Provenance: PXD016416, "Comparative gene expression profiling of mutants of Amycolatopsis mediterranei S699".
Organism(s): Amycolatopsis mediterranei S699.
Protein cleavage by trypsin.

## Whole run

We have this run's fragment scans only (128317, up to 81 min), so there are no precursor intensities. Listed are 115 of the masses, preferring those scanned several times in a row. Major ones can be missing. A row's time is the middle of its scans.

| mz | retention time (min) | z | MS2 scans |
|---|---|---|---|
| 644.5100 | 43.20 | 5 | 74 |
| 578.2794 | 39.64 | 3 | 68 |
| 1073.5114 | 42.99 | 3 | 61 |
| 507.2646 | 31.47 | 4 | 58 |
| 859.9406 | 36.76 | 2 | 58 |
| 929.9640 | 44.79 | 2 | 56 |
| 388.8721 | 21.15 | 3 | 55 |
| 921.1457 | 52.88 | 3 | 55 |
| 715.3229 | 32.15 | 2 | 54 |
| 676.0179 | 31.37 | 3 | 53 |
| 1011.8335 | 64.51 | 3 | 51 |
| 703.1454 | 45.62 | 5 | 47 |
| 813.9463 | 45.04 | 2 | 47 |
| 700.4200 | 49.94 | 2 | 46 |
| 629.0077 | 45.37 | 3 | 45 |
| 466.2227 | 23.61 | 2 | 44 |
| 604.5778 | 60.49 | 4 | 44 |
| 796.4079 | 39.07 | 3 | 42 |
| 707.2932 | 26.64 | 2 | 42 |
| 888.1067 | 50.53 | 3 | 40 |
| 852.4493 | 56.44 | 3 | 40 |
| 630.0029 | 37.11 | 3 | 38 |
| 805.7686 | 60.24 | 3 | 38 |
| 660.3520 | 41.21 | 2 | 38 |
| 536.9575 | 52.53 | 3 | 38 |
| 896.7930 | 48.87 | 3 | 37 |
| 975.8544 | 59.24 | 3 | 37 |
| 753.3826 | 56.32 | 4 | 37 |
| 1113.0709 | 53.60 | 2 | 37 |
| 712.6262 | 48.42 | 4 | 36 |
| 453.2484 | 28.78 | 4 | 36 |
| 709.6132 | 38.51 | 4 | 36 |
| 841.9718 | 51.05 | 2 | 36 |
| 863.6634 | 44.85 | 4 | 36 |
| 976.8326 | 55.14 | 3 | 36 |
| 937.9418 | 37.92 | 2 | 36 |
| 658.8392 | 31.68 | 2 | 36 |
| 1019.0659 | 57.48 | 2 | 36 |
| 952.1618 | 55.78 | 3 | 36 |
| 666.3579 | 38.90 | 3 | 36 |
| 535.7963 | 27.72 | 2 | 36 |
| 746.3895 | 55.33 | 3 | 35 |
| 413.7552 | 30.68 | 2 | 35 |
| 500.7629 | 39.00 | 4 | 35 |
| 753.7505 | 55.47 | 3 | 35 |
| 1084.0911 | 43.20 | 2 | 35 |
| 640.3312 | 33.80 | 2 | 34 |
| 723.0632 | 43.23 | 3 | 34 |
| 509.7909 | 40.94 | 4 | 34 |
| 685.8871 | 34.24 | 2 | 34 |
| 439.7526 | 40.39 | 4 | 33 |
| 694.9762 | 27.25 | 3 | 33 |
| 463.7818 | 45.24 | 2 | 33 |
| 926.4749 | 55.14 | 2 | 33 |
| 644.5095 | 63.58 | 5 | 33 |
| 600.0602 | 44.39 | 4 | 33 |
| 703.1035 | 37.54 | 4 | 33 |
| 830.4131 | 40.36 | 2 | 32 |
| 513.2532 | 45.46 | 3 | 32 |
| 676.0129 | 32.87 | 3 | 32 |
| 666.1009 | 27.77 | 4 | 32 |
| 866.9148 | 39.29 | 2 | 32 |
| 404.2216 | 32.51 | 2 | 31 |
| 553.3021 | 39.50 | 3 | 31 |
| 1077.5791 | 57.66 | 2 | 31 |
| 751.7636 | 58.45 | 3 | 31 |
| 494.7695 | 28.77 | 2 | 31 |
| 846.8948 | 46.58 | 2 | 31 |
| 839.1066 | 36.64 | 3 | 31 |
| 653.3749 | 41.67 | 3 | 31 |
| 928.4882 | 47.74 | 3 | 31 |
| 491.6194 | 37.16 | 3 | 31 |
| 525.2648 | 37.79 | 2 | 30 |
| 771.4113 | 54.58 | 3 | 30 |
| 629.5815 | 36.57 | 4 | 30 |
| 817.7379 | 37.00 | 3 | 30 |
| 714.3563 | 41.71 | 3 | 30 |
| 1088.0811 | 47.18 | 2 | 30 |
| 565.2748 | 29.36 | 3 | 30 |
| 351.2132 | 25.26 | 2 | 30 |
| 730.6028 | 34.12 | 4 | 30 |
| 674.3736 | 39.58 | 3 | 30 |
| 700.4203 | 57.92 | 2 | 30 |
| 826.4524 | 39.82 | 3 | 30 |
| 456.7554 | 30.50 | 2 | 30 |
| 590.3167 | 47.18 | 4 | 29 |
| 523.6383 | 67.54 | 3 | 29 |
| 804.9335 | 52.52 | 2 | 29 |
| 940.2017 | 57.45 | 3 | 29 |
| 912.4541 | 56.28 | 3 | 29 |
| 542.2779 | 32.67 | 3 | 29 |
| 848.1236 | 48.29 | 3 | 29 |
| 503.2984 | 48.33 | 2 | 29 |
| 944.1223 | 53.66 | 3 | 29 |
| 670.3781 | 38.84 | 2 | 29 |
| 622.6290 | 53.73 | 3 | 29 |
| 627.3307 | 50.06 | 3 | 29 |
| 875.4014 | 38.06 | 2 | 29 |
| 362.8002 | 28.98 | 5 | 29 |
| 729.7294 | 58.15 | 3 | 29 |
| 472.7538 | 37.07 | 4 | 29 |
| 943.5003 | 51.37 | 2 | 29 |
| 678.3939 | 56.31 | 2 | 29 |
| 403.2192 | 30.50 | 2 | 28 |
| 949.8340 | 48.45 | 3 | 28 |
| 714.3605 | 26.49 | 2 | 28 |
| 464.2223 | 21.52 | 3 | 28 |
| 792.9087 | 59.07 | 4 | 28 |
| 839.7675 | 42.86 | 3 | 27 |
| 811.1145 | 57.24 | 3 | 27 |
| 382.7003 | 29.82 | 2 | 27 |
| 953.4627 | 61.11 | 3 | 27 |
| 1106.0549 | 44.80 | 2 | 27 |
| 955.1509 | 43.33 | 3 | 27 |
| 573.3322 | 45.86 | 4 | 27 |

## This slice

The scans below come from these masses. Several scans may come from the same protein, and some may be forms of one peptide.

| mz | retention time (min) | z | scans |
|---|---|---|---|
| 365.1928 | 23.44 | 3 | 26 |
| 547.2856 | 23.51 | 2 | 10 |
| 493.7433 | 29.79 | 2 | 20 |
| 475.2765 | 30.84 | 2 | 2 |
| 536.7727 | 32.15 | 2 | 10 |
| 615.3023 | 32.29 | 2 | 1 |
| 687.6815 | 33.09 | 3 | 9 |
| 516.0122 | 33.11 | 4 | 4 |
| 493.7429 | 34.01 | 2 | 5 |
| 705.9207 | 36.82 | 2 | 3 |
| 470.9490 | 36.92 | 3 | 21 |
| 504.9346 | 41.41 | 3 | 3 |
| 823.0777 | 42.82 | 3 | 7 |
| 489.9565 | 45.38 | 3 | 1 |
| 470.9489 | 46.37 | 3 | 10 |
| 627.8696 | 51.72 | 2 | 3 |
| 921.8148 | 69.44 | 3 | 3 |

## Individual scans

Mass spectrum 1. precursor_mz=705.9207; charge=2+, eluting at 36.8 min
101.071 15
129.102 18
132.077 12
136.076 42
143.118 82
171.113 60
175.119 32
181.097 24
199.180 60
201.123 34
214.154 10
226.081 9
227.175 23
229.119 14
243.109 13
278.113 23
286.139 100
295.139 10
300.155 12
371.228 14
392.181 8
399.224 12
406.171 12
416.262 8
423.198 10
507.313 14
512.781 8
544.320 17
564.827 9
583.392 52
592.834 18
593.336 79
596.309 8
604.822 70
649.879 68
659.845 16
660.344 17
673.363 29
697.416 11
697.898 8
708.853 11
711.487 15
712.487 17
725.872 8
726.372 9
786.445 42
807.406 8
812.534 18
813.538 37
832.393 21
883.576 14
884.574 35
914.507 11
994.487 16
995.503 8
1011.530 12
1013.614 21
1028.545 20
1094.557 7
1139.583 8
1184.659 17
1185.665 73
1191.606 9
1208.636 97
Peptide: ILGDEATKPLVVR, 99%
Protein: Succinate--CoA ligase [ADP-forming] subunit beta (sucC, A0A9R0NRH5)
Labelled peaks:
199.180  a2
583.392  y5
175.119  y1
227.175  b2
812.534  y7
592.834  y11^2
1184.659  y11
711.487  y6
883.576  y8
371.228  a4
399.224  b4

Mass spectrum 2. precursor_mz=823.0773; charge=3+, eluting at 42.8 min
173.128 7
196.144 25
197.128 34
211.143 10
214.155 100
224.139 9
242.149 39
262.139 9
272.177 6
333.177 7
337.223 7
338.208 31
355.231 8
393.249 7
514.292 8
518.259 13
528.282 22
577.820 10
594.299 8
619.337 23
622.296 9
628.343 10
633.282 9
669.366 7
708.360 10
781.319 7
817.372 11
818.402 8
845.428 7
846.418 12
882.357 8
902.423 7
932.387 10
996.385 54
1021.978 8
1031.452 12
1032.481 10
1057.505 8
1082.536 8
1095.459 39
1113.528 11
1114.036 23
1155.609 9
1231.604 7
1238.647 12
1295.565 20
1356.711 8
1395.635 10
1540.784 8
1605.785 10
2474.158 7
Peptide: QILADANHPLVTVVDTM(+15.99)DNAADK, 90%
Protein: Succinate--CoA ligase [ADP-forming] subunit beta (sucC, A0A9R0NRH5)
Labelled peaks:
214.155  a2
996.385  y9
242.149  b2
1095.459  y10
338.208  b3-NH3
1114.036  y21^2 M+1
528.282  b10-H2O^2
1295.565  y12
518.259  y5
846.418  b8-NH3
817.372  y8-CH4SO
1113.528  y21^2
211.143  internal PL
577.820  b11-H2O^2
628.343  b12-H2O^2
708.360  b7-H2O
932.387  y9-CH4SO
262.139  y2
224.139  b2-H2O
1155.609  b11-NH3
633.282  y6
1540.784  y15-CH4SO
355.231  b3
845.428  b8-H2O
337.223  b3-H2O
333.177  y3

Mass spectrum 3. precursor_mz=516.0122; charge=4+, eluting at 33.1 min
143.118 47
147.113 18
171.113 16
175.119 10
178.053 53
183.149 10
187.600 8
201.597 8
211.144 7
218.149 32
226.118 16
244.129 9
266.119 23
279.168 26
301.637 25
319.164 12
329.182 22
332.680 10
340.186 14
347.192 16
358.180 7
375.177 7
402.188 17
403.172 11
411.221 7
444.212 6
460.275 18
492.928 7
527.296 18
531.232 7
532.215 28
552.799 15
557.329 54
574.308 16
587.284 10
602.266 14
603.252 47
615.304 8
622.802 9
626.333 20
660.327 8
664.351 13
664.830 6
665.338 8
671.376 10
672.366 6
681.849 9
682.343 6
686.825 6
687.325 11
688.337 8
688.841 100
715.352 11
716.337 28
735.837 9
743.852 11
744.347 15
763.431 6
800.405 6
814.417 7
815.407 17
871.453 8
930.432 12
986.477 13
Peptide: QPGHEALVDKDAENPLEAK, 99%
Protein: Succinate--CoA ligase [ADP-forming] subunit beta (sucC, A0A9R0NRH5)
Labelled peaks:
557.329  y5
603.252  b6-NH3
218.149  y2
716.337  b7-NH3
532.215  b5-NH3
279.168  y5^2
301.637  b6-H2O^2
329.182  y3-H2O
460.275  y4
147.113  y1
815.407  b8-NH3
402.188  b4-H2O
347.192  y3
226.118  b2
744.347  b14-NH3^2
340.186  internal PLE
602.266  b6-H2O
986.477  y9
930.432  b9-NH3
403.172  b4-NH3
743.852  b14-H2O^2
715.352  b7-H2O
687.325  b13-NH3^2
671.376  y6
183.149  internal PL-CO
587.284  b11-NH3^2
244.129  internal DK
622.802  b12-NH3^2
871.453  y8
201.597  b4-H2O^2
615.304  y11^2
358.180  b7-H2O^2
211.144  internal PL
411.221  internal PLEA
814.417  b8-H2O
531.232  b5-H2O
686.825  b13-H2O^2

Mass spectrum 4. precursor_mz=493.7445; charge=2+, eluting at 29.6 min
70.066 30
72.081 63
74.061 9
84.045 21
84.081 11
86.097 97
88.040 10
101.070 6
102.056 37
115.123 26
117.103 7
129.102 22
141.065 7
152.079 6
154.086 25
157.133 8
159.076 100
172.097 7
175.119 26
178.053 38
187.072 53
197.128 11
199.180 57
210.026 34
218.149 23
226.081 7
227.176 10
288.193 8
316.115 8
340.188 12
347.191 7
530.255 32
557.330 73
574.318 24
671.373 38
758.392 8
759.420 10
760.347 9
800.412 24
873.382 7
Against scan 3, the neutral mass is about 1074.55 Da lighter. Recurring here: that scan's y2, y3, y5 and y6.
Peptide: DAENPLEAK, 99%
Protein: Succinate--CoA ligase [ADP-forming] subunit beta (sucC, A0A9R0NRH5)
Labelled peaks:
159.076  a2
86.097  L/I immonium
557.330  y5
187.072  b2
671.373  y6
102.056  E immonium
70.066  P immonium
800.412  y7
218.149  y2
129.102  y1-H2O
84.045  E-H2O immonium
340.188  internal PLE
84.081  K-NH3 immonium
88.040  a1
316.115  b3
347.191  y3

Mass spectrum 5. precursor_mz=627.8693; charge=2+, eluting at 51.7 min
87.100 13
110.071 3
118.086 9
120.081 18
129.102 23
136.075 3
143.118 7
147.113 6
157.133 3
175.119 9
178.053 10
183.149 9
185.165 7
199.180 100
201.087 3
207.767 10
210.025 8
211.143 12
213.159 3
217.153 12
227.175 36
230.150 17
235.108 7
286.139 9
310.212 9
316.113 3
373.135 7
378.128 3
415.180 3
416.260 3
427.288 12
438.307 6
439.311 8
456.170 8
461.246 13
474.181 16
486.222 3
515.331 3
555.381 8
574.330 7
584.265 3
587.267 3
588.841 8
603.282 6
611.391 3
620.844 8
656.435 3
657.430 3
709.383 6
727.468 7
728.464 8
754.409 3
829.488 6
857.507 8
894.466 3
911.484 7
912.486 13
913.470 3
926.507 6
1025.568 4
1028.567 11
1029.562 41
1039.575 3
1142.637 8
Compared with scan 1, this peptide measures about 156.10 Da lighter. The peaks in common include that scan's b2. Moved by the same mass: scan 1's y5 to 427.288 (y4 here), y6 to 555.381 (y5 here), y7 to 656.435 (y6 here), y8 to 727.468 (y7 here), y11 to 1028.567 (y10 here).
Peptide: ILGDEATKPLVV, 99%
Protein: Succinate--CoA ligase [ADP-forming] subunit beta (sucC, A0A9R0NRH5)
Labelled peaks:
199.180  a2
227.175  b2
427.288  y4
217.153  y2
1028.567  y10
286.139  internal LGD
118.086  y1
310.212  internal PLV
555.381  y5
727.468  y7
373.135  internal GDEA
438.307  internal KPLV
415.180  internal LGDE
656.435  y6
316.113  internal DEA

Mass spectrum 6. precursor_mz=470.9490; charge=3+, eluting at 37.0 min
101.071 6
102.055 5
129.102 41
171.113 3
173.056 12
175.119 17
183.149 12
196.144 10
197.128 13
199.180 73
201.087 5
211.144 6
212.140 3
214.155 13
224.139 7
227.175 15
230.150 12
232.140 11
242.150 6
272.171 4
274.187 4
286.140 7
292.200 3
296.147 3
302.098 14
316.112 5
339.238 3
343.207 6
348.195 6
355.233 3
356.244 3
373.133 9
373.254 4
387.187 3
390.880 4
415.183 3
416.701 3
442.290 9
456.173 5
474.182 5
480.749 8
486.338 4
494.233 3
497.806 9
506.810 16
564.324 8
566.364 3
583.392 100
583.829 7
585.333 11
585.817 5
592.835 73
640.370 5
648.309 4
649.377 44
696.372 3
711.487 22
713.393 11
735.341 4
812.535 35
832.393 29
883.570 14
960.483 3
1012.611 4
The same neutral mass as scan 1, in a different charge state and at about the same time. The peaks in common include that scan's b2, y1, y5, y6, y7, y8 and y11^2.
Peptide: ILGDEATKPLVVR, 99%
Protein: Succinate--CoA ligase [ADP-forming] subunit beta (sucC, A0A9R0NRH5)
Labelled peaks:
583.392  y5
199.180  a2
592.835  y11^2
649.377  y12^2
812.535  y7
711.487  y6
175.119  y1
506.810  y9^2
227.175  b2
883.570  y8
302.098  internal GDE
230.150  internal TK
173.056  internal GD
183.149  internal PL-CO
373.133  internal GDEA
497.806  y9-H2O^2
442.290  y8^2
564.324  y10^2
286.140  internal LGD
583.829  y11-H2O^2
211.144  internal PL
102.055  E immonium
201.087  internal EA
316.112  internal DEA
640.370  y12-H2O^2
274.187  y2
486.338  y4
373.254  y3
1012.611  y9
292.200  y5^2
339.238  internal KPL
356.244  y6^2
212.140  internal TK-H2O
415.183  internal LGDE
171.113  internal LG
566.364  y5-NH3

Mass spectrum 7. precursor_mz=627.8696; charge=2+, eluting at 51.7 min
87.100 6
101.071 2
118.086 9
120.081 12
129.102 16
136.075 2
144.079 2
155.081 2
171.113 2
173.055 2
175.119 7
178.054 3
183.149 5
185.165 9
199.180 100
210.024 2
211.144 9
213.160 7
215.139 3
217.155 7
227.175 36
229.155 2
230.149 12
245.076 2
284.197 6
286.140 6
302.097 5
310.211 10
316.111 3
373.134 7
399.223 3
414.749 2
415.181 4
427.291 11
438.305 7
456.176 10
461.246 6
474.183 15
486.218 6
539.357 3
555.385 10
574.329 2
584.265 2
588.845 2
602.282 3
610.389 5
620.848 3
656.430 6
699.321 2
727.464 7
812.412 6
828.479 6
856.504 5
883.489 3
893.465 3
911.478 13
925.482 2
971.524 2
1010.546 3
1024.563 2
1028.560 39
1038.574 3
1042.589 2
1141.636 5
The same precursor as scan 5 and at about the same time. Recurring here: that scan's b2, y1, y2, y4, y5, y6, y7 and y10.
Peptide: ILGDEATKPLVV, 99%
Protein: Succinate--CoA ligase [ADP-forming] subunit beta (sucC, A0A9R0NRH5)
Labelled peaks:
199.180  a2
1028.560  y10
227.175  b2
230.149  internal TK
427.291  y4
310.211  internal PLV
555.385  y5
118.086  y1
211.144  internal PL
185.165  internal LV-CO
217.155  y2
213.160  internal LV
438.305  internal KPLV
727.464  y7
373.134  internal GDEA
656.430  y6
286.140  internal LGD
284.197  b3
856.504  y8
183.149  internal PL-CO
1141.636  y11
302.097  internal GDE
415.181  internal LGDE
1038.574  b10
316.111  internal DEA
399.223  b4
1010.546  y10-H2O
173.055  internal GD
971.524  y9
925.482  b9
171.113  internal LG
245.076  internal DE

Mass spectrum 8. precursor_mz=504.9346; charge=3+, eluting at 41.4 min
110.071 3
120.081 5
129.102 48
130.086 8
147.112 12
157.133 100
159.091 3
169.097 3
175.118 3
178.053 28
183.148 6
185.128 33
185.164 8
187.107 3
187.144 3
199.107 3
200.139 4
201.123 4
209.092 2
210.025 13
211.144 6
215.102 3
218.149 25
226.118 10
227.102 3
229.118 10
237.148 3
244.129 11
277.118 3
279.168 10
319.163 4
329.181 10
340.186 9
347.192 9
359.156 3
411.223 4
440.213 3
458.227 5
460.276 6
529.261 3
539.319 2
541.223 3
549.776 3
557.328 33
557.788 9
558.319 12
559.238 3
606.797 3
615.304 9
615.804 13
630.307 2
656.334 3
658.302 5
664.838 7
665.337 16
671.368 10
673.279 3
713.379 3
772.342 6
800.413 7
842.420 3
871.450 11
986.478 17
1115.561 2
Against scan 4, the neutral mass is about 526.31 Da heavier. Recurring here: that scan's y2, y3, y5, y6 and y7. Moved by the same mass: that scan's b2 to 713.379 (b7 here), b3 to 842.420 (b8 here).
Peptide: ALVDKDAENPLEAK, 99%
Protein: Succinate--CoA ligase [ADP-forming] subunit beta (sucC, A0A9R0NRH5)
Labelled peaks:
157.133  a2
129.102  y1-H2O
557.328  y5
185.128  b2
218.149  y2
986.478  y9
147.112  y1
244.129  internal DK
871.450  y8
671.368  y6
329.181  y3-H2O
279.168  y5^2
347.192  y3
557.788  y10^2
340.186  internal PLE
615.304  y11^2
130.086  y1-NH3
664.838  y12^2
800.413  y7
460.276  y4
183.148  internal PL-CO
211.144  internal PL
458.227  internal VDKD
200.139  y2-H2O
201.123  y2-NH3
411.223  internal PLEA
713.379  b7
359.156  internal DKD
187.107  internal VD-CO
215.102  internal VD
842.420  b8
539.319  y5-H2O

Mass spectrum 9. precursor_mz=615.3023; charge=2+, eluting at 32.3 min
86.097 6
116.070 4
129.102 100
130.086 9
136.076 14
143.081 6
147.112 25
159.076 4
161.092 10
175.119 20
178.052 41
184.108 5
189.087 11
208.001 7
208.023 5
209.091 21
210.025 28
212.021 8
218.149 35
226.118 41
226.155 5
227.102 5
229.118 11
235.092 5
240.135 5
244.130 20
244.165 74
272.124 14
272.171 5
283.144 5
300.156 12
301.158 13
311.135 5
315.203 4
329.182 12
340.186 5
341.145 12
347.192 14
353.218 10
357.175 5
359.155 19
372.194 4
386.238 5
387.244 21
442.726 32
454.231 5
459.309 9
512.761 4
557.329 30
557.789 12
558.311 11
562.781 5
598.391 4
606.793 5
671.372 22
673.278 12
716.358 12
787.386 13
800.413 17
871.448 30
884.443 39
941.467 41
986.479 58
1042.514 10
Relative to scan 4, the neutral mass is about 243.12 Da heavier. The peaks in common include that scan's y2, y3, y5, y6 and y7.
Peptide: DKDAENPLEAK, 99%
Protein: Succinate--CoA ligase [ADP-forming] subunit beta (sucC, A0A9R0NRH5)
Labelled peaks:
129.102  y1-H2O
986.479  y9
226.118  b2-H2O
218.149  y2
557.329  y5
871.448  y8
147.112  y1
671.372  y6
244.130  b2
359.155  b3
800.413  y7
347.192  y3
673.278  b6
341.145  b3-H2O
557.789  y10^2
329.182  y3-H2O
130.086  y1-NH3
86.097  L/I immonium
606.793  prec-NH3^2
340.186  internal PLE
227.102  b2-NH3
454.231  internal ENPL

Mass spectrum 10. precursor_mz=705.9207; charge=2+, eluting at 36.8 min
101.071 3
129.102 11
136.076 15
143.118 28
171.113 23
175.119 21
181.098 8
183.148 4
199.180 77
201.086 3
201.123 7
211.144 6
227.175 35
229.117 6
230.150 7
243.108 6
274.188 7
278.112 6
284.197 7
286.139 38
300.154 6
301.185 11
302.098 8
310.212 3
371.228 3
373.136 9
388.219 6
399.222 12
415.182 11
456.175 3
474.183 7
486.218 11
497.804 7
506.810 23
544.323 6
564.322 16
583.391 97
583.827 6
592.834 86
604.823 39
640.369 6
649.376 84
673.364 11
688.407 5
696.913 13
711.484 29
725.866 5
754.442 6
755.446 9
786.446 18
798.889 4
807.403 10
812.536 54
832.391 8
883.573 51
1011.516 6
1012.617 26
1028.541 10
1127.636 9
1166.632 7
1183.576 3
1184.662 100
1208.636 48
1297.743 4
Same precursor as scan 1 and at about the same time. Shared peaks include scan 1's b4, y1, y5, y6, y7, y8, y11 and y11^2.
Peptide: ILGDEATKPLVVR, 99%
Protein: Succinate--CoA ligase [ADP-forming] subunit beta (sucC, A0A9R0NRH5)
Labelled peaks:
1184.662  y11
583.391  y5
592.834  y11^2
649.376  y12^2
199.180  a2
812.536  y7
883.573  y8
286.139  internal LGD
227.175  b2
711.484  y6
143.118  internal LG-CO
1012.617  y9
506.810  y9^2
171.113  internal LG
175.119  y1
564.322  y10^2
696.913  prec-H2O^2
399.222  b4
415.182  internal LGDE
301.185  internal ATK
1127.636  y10
373.136  internal GDEA
302.098  internal GDE
230.150  internal TK
497.804  y9-H2O^2
284.197  b3
274.188  y2
583.827  y11-H2O^2
640.369  y12-H2O^2
211.144  internal PL
183.148  internal PL-CO
1297.743  y12
371.228  a4
310.212  internal PLV
201.086  internal EA

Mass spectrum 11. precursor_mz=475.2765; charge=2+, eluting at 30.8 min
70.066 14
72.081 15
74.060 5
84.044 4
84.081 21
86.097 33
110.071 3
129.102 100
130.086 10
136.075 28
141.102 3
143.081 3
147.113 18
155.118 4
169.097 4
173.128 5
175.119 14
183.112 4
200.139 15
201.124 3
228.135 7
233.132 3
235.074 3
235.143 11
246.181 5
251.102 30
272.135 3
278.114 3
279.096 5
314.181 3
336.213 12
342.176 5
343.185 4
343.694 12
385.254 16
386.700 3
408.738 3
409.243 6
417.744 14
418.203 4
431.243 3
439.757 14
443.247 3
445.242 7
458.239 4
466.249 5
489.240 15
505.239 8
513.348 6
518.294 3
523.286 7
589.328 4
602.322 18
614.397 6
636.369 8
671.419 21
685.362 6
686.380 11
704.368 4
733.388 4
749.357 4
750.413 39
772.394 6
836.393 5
Peptide: AKNLNYVK, 99%
Protein: Succinate--CoA ligase [ADP-forming] subunit beta (sucC, A0A9R0NRH5)
Labelled peaks:
129.102  y1-H2O
750.413  y6
86.097  L/I immonium
136.075  Y immonium
84.081  K-NH3 immonium
147.113  y1
200.139  b2
72.081  V immonium
439.757  y7^2
130.086  y1-NH3
505.239  internal NLNY
636.369  y5
523.286  y4
409.243  y3
342.176  internal NLN
246.181  y2
733.388  y6-NH3
183.112  b2-NH3
704.368  b6
431.243  y7-NH3^2
314.181  b3

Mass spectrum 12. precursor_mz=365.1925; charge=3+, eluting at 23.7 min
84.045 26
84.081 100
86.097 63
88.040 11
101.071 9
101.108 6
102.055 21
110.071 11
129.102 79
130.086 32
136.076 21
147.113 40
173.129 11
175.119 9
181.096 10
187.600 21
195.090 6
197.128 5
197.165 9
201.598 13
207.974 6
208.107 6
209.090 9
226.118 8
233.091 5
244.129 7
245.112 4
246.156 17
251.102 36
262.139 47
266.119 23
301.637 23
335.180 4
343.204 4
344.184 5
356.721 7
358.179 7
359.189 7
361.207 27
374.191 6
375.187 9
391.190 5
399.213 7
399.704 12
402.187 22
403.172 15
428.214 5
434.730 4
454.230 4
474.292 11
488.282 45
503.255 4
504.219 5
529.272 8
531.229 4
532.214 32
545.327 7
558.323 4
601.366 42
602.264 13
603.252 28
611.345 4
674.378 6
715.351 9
Peptide: QPGHEALVDK, 99%
Protein: Succinate--CoA ligase [ADP-forming] subunit beta (sucC, A0A9R0NRH5)
Labelled peaks:
84.081  K-NH3 immonium
129.102  y1-H2O
86.097  L/I immonium
262.139  y2
147.113  y1
532.214  b5-NH3
130.086  y1-NH3
603.252  b6-NH3
361.207  y3
84.045  E-H2O immonium
301.637  b6-H2O^2
402.187  b4-H2O
102.055  E immonium
403.172  b4-NH3
201.598  b4-H2O^2
602.264  b6-H2O
474.292  y4
110.071  H immonium
88.040  D immonium
715.351  b7-H2O
209.090  b2-NH3
101.071  a1
226.118  b2
545.327  y5
358.179  b7-H2O^2
244.129  y2-H2O
359.189  prec-H2O^3
101.108  K immonium
208.107  b2-H2O
344.184  y3-NH3
531.229  b5-H2O
434.730  y8^2
245.112  y2-NH3

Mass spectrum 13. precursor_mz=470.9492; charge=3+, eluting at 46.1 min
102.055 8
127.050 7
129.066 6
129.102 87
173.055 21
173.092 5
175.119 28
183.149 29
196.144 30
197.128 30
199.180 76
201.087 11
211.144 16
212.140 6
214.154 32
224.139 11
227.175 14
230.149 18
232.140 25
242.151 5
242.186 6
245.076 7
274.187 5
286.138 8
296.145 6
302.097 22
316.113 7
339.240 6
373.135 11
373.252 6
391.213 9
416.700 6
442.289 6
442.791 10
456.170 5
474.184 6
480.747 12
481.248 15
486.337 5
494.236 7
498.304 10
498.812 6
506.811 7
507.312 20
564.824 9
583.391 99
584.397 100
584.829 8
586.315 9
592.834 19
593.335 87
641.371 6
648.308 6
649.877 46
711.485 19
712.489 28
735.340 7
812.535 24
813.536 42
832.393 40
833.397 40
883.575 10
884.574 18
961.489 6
The same precursor as scan 6, but 9 min later. Shared peaks include that scan's y4, y5, y6, y7, y8, y8^2, y9^2 and y11^2.
Peptide: ILGDEATKPLVVR, 99%
Protein: Succinate--CoA ligase [ADP-forming] subunit beta (sucC, A0A9R0NRH5)
Labelled peaks:
583.391  y5
199.180  a2
175.119  y1
812.535  y7
302.097  internal GDE
711.485  y6
592.834  y11^2
227.175  b2
373.135  internal GDEA
883.575  y8
286.138  internal LGD
102.055  E immonium
316.113  internal DEA
506.811  y9^2
373.252  y3
442.289  y8^2
339.240  internal KPL
274.187  y2
486.337  y4
Probably co-isolated: QLPIKPSGPFDGR [z=3] - y2 232.140, b2 242.151, y4 494.236, y6 648.308, y7 735.340, y8 832.393

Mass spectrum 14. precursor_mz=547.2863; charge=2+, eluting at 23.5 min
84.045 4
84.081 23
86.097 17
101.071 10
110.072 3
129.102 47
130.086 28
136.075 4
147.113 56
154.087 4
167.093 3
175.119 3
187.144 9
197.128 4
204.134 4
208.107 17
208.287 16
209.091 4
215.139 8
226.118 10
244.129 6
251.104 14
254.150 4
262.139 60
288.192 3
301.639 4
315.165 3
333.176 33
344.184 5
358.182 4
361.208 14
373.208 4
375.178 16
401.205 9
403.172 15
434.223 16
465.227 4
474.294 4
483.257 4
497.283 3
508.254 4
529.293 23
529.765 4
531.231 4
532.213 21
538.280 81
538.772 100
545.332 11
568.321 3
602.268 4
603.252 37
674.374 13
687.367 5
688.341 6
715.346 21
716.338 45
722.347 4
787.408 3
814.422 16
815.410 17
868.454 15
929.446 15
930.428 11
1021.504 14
Same neutral mass as scan 12, in a different charge state and at about the same time. Recurring here: scan 12's b2, y1, y2, y3, y4 and y5.
Peptide: QPGHEALVDK, 99%
Protein: Succinate--CoA ligase [ADP-forming] subunit beta (sucC, A0A9R0NRH5)
Labelled peaks:
538.772  prec-NH3^2
538.280  prec-H2O^2
262.139  y2
147.113  y1
129.102  y1-H2O
716.338  b7-NH3
603.252  b6-NH3
130.086  y1-NH3
84.081  K-NH3 immonium
532.213  b5-NH3
715.346  b7-H2O
86.097  L/I immonium
815.410  b8-NH3
208.107  b2-H2O
814.422  b8-H2O
403.172  b4-NH3
929.446  b9-H2O
868.454  y8
361.208  y3
674.374  y6
930.428  b9-NH3
545.332  y5
101.071  a1
226.118  b2
244.129  y2-H2O
344.184  y3-NH3
602.268  b6-H2O
301.639  b6-H2O^2
531.231  b5-H2O
483.257  y9^2
358.182  b7-H2O^2
465.227  b9-H2O^2
209.091  b2-NH3
474.294  y4
84.045  E-H2O immonium
110.072  H immonium

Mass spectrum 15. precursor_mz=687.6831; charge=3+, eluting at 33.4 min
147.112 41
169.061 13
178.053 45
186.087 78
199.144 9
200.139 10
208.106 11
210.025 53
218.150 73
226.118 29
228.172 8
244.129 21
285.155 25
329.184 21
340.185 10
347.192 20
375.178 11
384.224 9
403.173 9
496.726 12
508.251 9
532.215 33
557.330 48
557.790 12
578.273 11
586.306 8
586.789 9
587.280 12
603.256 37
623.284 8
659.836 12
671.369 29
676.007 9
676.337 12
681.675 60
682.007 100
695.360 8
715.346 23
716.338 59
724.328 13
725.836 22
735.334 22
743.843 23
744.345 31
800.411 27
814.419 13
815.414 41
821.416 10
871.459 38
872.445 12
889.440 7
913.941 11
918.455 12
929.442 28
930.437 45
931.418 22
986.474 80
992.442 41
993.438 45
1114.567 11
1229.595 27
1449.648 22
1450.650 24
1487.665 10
Same neutral mass as scan 3, in a different charge state and at about the same time. Recurring here: that scan's b2, y1, y2, y3, y5, y6 and y9.
Peptide: QPGHEALVDKDAENPLEAK, 99%
Protein: Succinate--CoA ligase [ADP-forming] subunit beta (sucC, A0A9R0NRH5)
Labelled peaks:
682.007  prec-NH3^3
986.474  y9
218.150  y2
681.675  prec-H2O^3
716.338  b7-NH3
557.330  y5
930.437  b9-NH3
147.112  y1
603.256  b6-NH3
532.215  b5-NH3
744.345  b14-NH3^2
671.369  y6
226.118  b2
929.442  b9-H2O
1229.595  y11
800.411  y7
743.843  b14-H2O^2
715.346  b7-H2O
329.184  y3-H2O
244.129  internal DK
347.192  y3
814.419  b8-H2O
587.280  b11-NH3^2
918.455  y17^2
557.790  y10^2
208.106  b2-H2O
1114.567  y10
340.185  internal PLE
821.416  y15^2
1487.665  b14-NH3
200.139  y2-H2O
403.173  b4-NH3
586.789  b11-H2O^2

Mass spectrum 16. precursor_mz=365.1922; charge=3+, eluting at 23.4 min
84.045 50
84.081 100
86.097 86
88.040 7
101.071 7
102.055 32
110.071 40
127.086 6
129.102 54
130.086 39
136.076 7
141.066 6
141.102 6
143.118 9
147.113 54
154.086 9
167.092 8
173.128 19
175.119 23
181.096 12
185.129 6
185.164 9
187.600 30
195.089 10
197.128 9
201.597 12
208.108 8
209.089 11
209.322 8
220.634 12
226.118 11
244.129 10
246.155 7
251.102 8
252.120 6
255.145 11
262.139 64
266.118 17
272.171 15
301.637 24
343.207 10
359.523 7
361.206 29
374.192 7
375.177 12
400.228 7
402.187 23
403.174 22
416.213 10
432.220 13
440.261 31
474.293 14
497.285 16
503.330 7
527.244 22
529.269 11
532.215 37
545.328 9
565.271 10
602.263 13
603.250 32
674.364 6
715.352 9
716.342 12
The same precursor as scan 12 and at about the same time. The peaks in common include that scan's b2, y1, y2, y3, y4 and y5.
Peptide: QPGHEALVDK, 99%
Protein: Succinate--CoA ligase [ADP-forming] subunit beta (sucC, A0A9R0NRH5)
Labelled peaks:
84.081  K-NH3 immonium
86.097  L/I immonium
262.139  y2
147.113  y1
129.102  y1-H2O
84.045  E-H2O immonium
110.071  H immonium
130.086  y1-NH3
532.215  b5-NH3
102.055  E immonium
603.250  b6-NH3
361.206  y3
301.637  b6-H2O^2
402.187  b4-H2O
403.174  b4-NH3
474.293  y4
602.263  b6-H2O
201.597  b4-H2O^2
716.342  b7-NH3
209.089  b2-NH3
255.145  a3
226.118  b2
195.089  internal GH
244.129  y2-H2O
545.328  y5
715.352  b7-H2O
167.092  internal GH-CO
208.108  b2-H2O
88.040  D immonium
101.071  a1
185.129  internal AL
674.364  y6

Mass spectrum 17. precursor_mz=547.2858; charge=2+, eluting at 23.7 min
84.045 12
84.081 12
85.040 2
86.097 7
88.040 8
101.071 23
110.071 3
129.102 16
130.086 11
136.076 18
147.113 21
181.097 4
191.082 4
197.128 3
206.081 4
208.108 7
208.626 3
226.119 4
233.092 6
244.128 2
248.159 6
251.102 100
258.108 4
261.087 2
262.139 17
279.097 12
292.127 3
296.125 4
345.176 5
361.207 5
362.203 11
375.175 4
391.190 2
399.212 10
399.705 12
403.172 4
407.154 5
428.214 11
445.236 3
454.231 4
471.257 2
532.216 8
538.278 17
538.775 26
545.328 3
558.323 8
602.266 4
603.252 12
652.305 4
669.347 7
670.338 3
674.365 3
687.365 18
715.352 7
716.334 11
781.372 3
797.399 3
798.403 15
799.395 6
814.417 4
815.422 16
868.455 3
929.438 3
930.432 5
Same precursor as scan 14 and at about the same time. Recurring here: scan 14's b2, y1, y2, y3, y5, y6 and y8.
Peptide: QPGHEALVDK, 99%
Protein: Succinate--CoA ligase [ADP-forming] subunit beta (sucC, A0A9R0NRH5)
Labelled peaks:
538.775  prec-NH3^2
101.071  a1
147.113  y1
262.139  y2
538.278  prec-H2O^2
129.102  y1-H2O
84.081  K-NH3 immonium
84.045  E-H2O immonium
603.252  b6-NH3
130.086  y1-NH3
716.334  b7-NH3
88.040  D immonium
532.216  b5-NH3
86.097  L/I immonium
208.108  b2-H2O
715.352  b7-H2O
930.432  b9-NH3
361.207  y3
403.172  b4-NH3
814.417  b8-H2O
602.266  b6-H2O
226.119  b2
929.438  b9-H2O
545.328  y5
674.365  y6
110.071  H immonium
868.455  y8
244.128  y2-H2O

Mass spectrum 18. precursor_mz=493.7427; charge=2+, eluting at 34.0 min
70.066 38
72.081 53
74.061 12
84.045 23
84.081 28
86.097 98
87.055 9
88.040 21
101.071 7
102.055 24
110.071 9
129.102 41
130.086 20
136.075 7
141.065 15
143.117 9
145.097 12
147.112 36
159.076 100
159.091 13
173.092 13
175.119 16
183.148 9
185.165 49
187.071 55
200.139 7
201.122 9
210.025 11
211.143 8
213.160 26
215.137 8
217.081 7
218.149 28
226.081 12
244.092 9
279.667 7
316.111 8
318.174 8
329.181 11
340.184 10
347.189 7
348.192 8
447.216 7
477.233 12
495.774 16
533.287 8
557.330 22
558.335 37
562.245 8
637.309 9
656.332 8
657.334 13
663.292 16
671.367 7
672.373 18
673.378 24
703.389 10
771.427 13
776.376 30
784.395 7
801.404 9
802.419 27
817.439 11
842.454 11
Same precursor as scan 4, but 4 min later. Shared peaks include scan 4's b2, b3, y2, y3, y5 and y6.
Peptide: DAENPLEAK, 99%
Protein: Succinate--CoA ligase [ADP-forming] subunit beta (sucC, A0A9R0NRH5)
Labelled peaks:
159.076  a2
86.097  L/I immonium
187.071  b2
129.102  y1-H2O
70.066  P immonium
147.112  y1
218.149  y2
84.081  K-NH3 immonium
102.055  E immonium
84.045  E-H2O immonium
557.330  y5
88.040  a1
130.086  y1-NH3
329.181  y3-H2O
340.184  internal PLE
87.055  N immonium
201.122  y2-NH3
316.111  b3
671.367  y6
347.189  y3
200.139  y2-H2O

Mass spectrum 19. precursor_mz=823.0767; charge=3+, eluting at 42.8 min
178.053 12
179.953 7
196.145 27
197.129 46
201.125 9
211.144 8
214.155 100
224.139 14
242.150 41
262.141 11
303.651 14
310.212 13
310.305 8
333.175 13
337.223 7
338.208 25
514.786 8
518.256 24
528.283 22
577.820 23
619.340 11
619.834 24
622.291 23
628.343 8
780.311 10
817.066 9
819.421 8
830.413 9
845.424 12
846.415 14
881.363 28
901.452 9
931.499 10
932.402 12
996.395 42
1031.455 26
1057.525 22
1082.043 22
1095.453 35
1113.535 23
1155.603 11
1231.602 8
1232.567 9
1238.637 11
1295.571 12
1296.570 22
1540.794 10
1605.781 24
The same precursor as scan 2 and at about the same time. Recurring here: scan 2's b2, y2, y3, y5, y9, y10, y12 and y21^2.
Peptide: QILADANHPLVTVVDTM(+15.99)DNAADK, 90%
Protein: Succinate--CoA ligase [ADP-forming] subunit beta (sucC, A0A9R0NRH5)
Labelled peaks:
214.155  a2
996.395  y9
242.150  b2
1095.453  y10
881.363  y8
1031.455  y10-CH4SO
338.208  b3-NH3
518.256  y5
577.820  b11-H2O^2
1113.535  y21^2
528.283  b10-H2O^2
224.139  b2-H2O
846.415  b8-NH3
333.175  y3
310.212  internal PLV
845.424  b8-H2O
1295.571  y12
262.141  y2
1155.603  b11-NH3
780.311  y7
817.066  prec-H2O^3
628.343  b12-H2O^2
211.144  internal PL
337.223  b3-H2O

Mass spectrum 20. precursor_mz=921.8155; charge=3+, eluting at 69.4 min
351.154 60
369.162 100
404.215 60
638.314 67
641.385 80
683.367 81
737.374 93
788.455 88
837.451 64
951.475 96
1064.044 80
Peptide: LDGQVGIIGNGAGLVM(+15.99)STLDVVAYAGEK, 60%
Protein: Succinate--CoA ligase [ADP-forming] subunit beta (sucC, A0A9R0NRH5), if the peptide is right
Labelled peaks:
951.475  y9
737.374  y7
683.367  b7
638.314  y6
404.215  y4

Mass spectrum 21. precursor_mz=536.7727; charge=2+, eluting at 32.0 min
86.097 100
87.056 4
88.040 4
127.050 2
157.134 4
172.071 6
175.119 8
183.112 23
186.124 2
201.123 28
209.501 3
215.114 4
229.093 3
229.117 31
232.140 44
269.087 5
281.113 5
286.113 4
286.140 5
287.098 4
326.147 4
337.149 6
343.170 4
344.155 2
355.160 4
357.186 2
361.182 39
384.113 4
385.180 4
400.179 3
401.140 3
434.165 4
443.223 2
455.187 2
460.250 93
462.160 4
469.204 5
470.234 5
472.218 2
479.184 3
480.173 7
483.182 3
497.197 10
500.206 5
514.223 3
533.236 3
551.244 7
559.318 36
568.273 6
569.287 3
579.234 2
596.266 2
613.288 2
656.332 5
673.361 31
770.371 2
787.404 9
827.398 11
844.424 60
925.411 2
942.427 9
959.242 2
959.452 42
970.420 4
Peptide: LDGNNVVEGR, 99%
Protein: Succinate--CoA ligase [ADP-forming] subunit beta (sucC, A0A9R0NRH5)
Labelled peaks:
86.097  L/I immonium
460.250  y4
844.424  y8
232.140  y2
959.452  y9
361.182  y3
559.318  y5
673.361  y6
229.117  b2
201.123  a2
827.398  y8-NH3
497.197  b5-NH3
942.427  y9-NH3
787.404  y7
175.119  y1
172.071  internal GN
656.332  y6-NH3
286.140  b3
87.056  N immonium
343.170  y3-H2O
286.113  internal GNN
287.098  internal DGN
215.114  y2-NH3
385.180  internal GNNV
88.040  D immonium
401.140  internal DGNN
229.093  internal NN
514.223  b5
400.179  b4
613.288  b6
596.266  b6-NH3
770.371  y7-NH3
344.155  y3-NH3
443.223  y4-NH3

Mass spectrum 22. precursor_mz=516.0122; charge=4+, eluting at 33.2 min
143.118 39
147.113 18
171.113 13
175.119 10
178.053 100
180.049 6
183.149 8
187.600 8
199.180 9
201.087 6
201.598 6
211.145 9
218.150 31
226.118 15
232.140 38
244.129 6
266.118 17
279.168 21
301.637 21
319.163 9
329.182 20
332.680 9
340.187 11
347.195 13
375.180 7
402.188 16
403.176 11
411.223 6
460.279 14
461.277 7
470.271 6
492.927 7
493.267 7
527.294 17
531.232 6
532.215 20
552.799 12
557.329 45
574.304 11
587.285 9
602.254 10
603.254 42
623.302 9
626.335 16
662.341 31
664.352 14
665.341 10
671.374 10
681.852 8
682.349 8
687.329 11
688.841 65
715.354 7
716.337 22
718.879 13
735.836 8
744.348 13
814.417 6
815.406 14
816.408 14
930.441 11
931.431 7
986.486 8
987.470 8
The same precursor as scan 3 and at about the same time. The peaks in common include that scan's y1, y2, y3, y4, y5, y5^2, y6 and y9.
Peptide: QPGHEALVDKDAENPLEAK, 90%
Protein: Succinate--CoA ligase [ADP-forming] subunit beta (sucC, A0A9R0NRH5)
Labelled peaks:
557.329  y5
603.254  b6-NH3
218.150  y2
716.337  b7-NH3
279.168  y5^2
301.637  b6-H2O^2
532.215  b5-NH3
329.182  y3-H2O
147.113  y1
402.188  b4-H2O
226.118  b2
460.279  y4
816.408  b8-NH3 M+1
815.406  b8-NH3
347.195  y3
744.348  b14-NH3^2
930.441  b9-NH3
340.187  internal PLE
687.329  b13-NH3^2
403.176  b4-NH3
671.374  y6
211.145  internal PL
587.285  b11-NH3^2
183.149  internal PL-CO
986.486  y9
715.354  b7-H2O
244.129  internal DK
411.223  internal PLEA
201.087  internal EA
814.417  b8-H2O
531.232  b5-H2O
201.598  b4-H2O^2

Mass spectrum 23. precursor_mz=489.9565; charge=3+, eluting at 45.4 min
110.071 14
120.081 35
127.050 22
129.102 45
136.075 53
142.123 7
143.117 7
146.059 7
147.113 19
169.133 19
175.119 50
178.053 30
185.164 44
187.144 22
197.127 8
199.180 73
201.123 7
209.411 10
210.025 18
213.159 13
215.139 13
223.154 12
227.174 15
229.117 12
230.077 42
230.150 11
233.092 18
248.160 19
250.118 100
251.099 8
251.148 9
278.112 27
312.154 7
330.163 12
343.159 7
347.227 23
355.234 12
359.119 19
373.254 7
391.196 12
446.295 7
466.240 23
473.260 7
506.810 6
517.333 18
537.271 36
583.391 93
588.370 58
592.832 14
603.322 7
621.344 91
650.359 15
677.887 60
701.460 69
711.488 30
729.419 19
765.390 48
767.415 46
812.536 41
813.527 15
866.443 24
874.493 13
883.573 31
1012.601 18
Relative to scan 1, this peptide measures about 57.02 Da heavier. The peaks in common include that scan's b2, y1, y5, y6, y7 and y8. Moved by the same mass, divided by the ion's charge: scan 1's y11^2 to 621.344.
Peptide: ILGD(+57.02)EATKPLVVR, 85%
Protein: Succinate--CoA ligase [ADP-forming] subunit beta (sucC, A0A9R0NRH5)
Labelled peaks:
583.391  y5
621.344  y11^2
199.180  a2
677.887  y12^2
175.119  y1
812.536  y7
883.573  y8
711.488  y6
359.119  internal GD(+57.02)E
1012.601  y9
227.174  b2
592.832  y10^2
343.159  internal LGD(+57.02)
373.254  y3
506.810  y9^2

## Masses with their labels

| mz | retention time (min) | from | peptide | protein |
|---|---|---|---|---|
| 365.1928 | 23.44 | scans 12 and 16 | QPGHEALVDK | sucC |
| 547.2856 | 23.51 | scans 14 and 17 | QPGHEALVDK | sucC |
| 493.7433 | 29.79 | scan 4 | DAENPLEAK | sucC |
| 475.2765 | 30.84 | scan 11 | AKNLNYVK | sucC |
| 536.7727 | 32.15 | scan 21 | LDGNNVVEGR | sucC |
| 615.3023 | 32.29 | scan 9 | DKDAENPLEAK | sucC |
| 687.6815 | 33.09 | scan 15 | QPGHEALVDKDAENPLEAK | sucC |
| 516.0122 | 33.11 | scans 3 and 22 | QPGHEALVDKDAENPLEAK | sucC |
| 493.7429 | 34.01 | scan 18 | DAENPLEAK | sucC |
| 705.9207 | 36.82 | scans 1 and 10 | ILGDEATKPLVVR | sucC |
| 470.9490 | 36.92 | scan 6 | ILGDEATKPLVVR | sucC |
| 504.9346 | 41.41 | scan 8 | ALVDKDAENPLEAK | sucC |
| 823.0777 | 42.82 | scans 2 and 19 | QILADANHPLVTVVDTM(+15.99)DNAADK | sucC |
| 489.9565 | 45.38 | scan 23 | ILGD(+57.02)EATKPLVVR | sucC |
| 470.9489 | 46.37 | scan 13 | ILGDEATKPLVVR | sucC |
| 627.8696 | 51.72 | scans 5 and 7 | ILGDEATKPLVV | sucC |
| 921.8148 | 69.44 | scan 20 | LDGQVGIIGNGAGLVM(+15.99)STLDVVAYAGEK (uncertain) | sucC, if the peptide is right |

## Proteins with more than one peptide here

- Scans 1, 2, 3, 4, 5, 6, 7, 8, 9, 10, 11, 12, 13, 14, 15, 16, 17, 18, 19, 21, 22 and 23: 10 peptides of Succinate--CoA ligase [ADP-forming] subunit beta (sucC, A0A9R0NRH5). These scans cover residues 218-236, 239-246 and 335-380 of its 389 residues. Scan 20 may belong here too.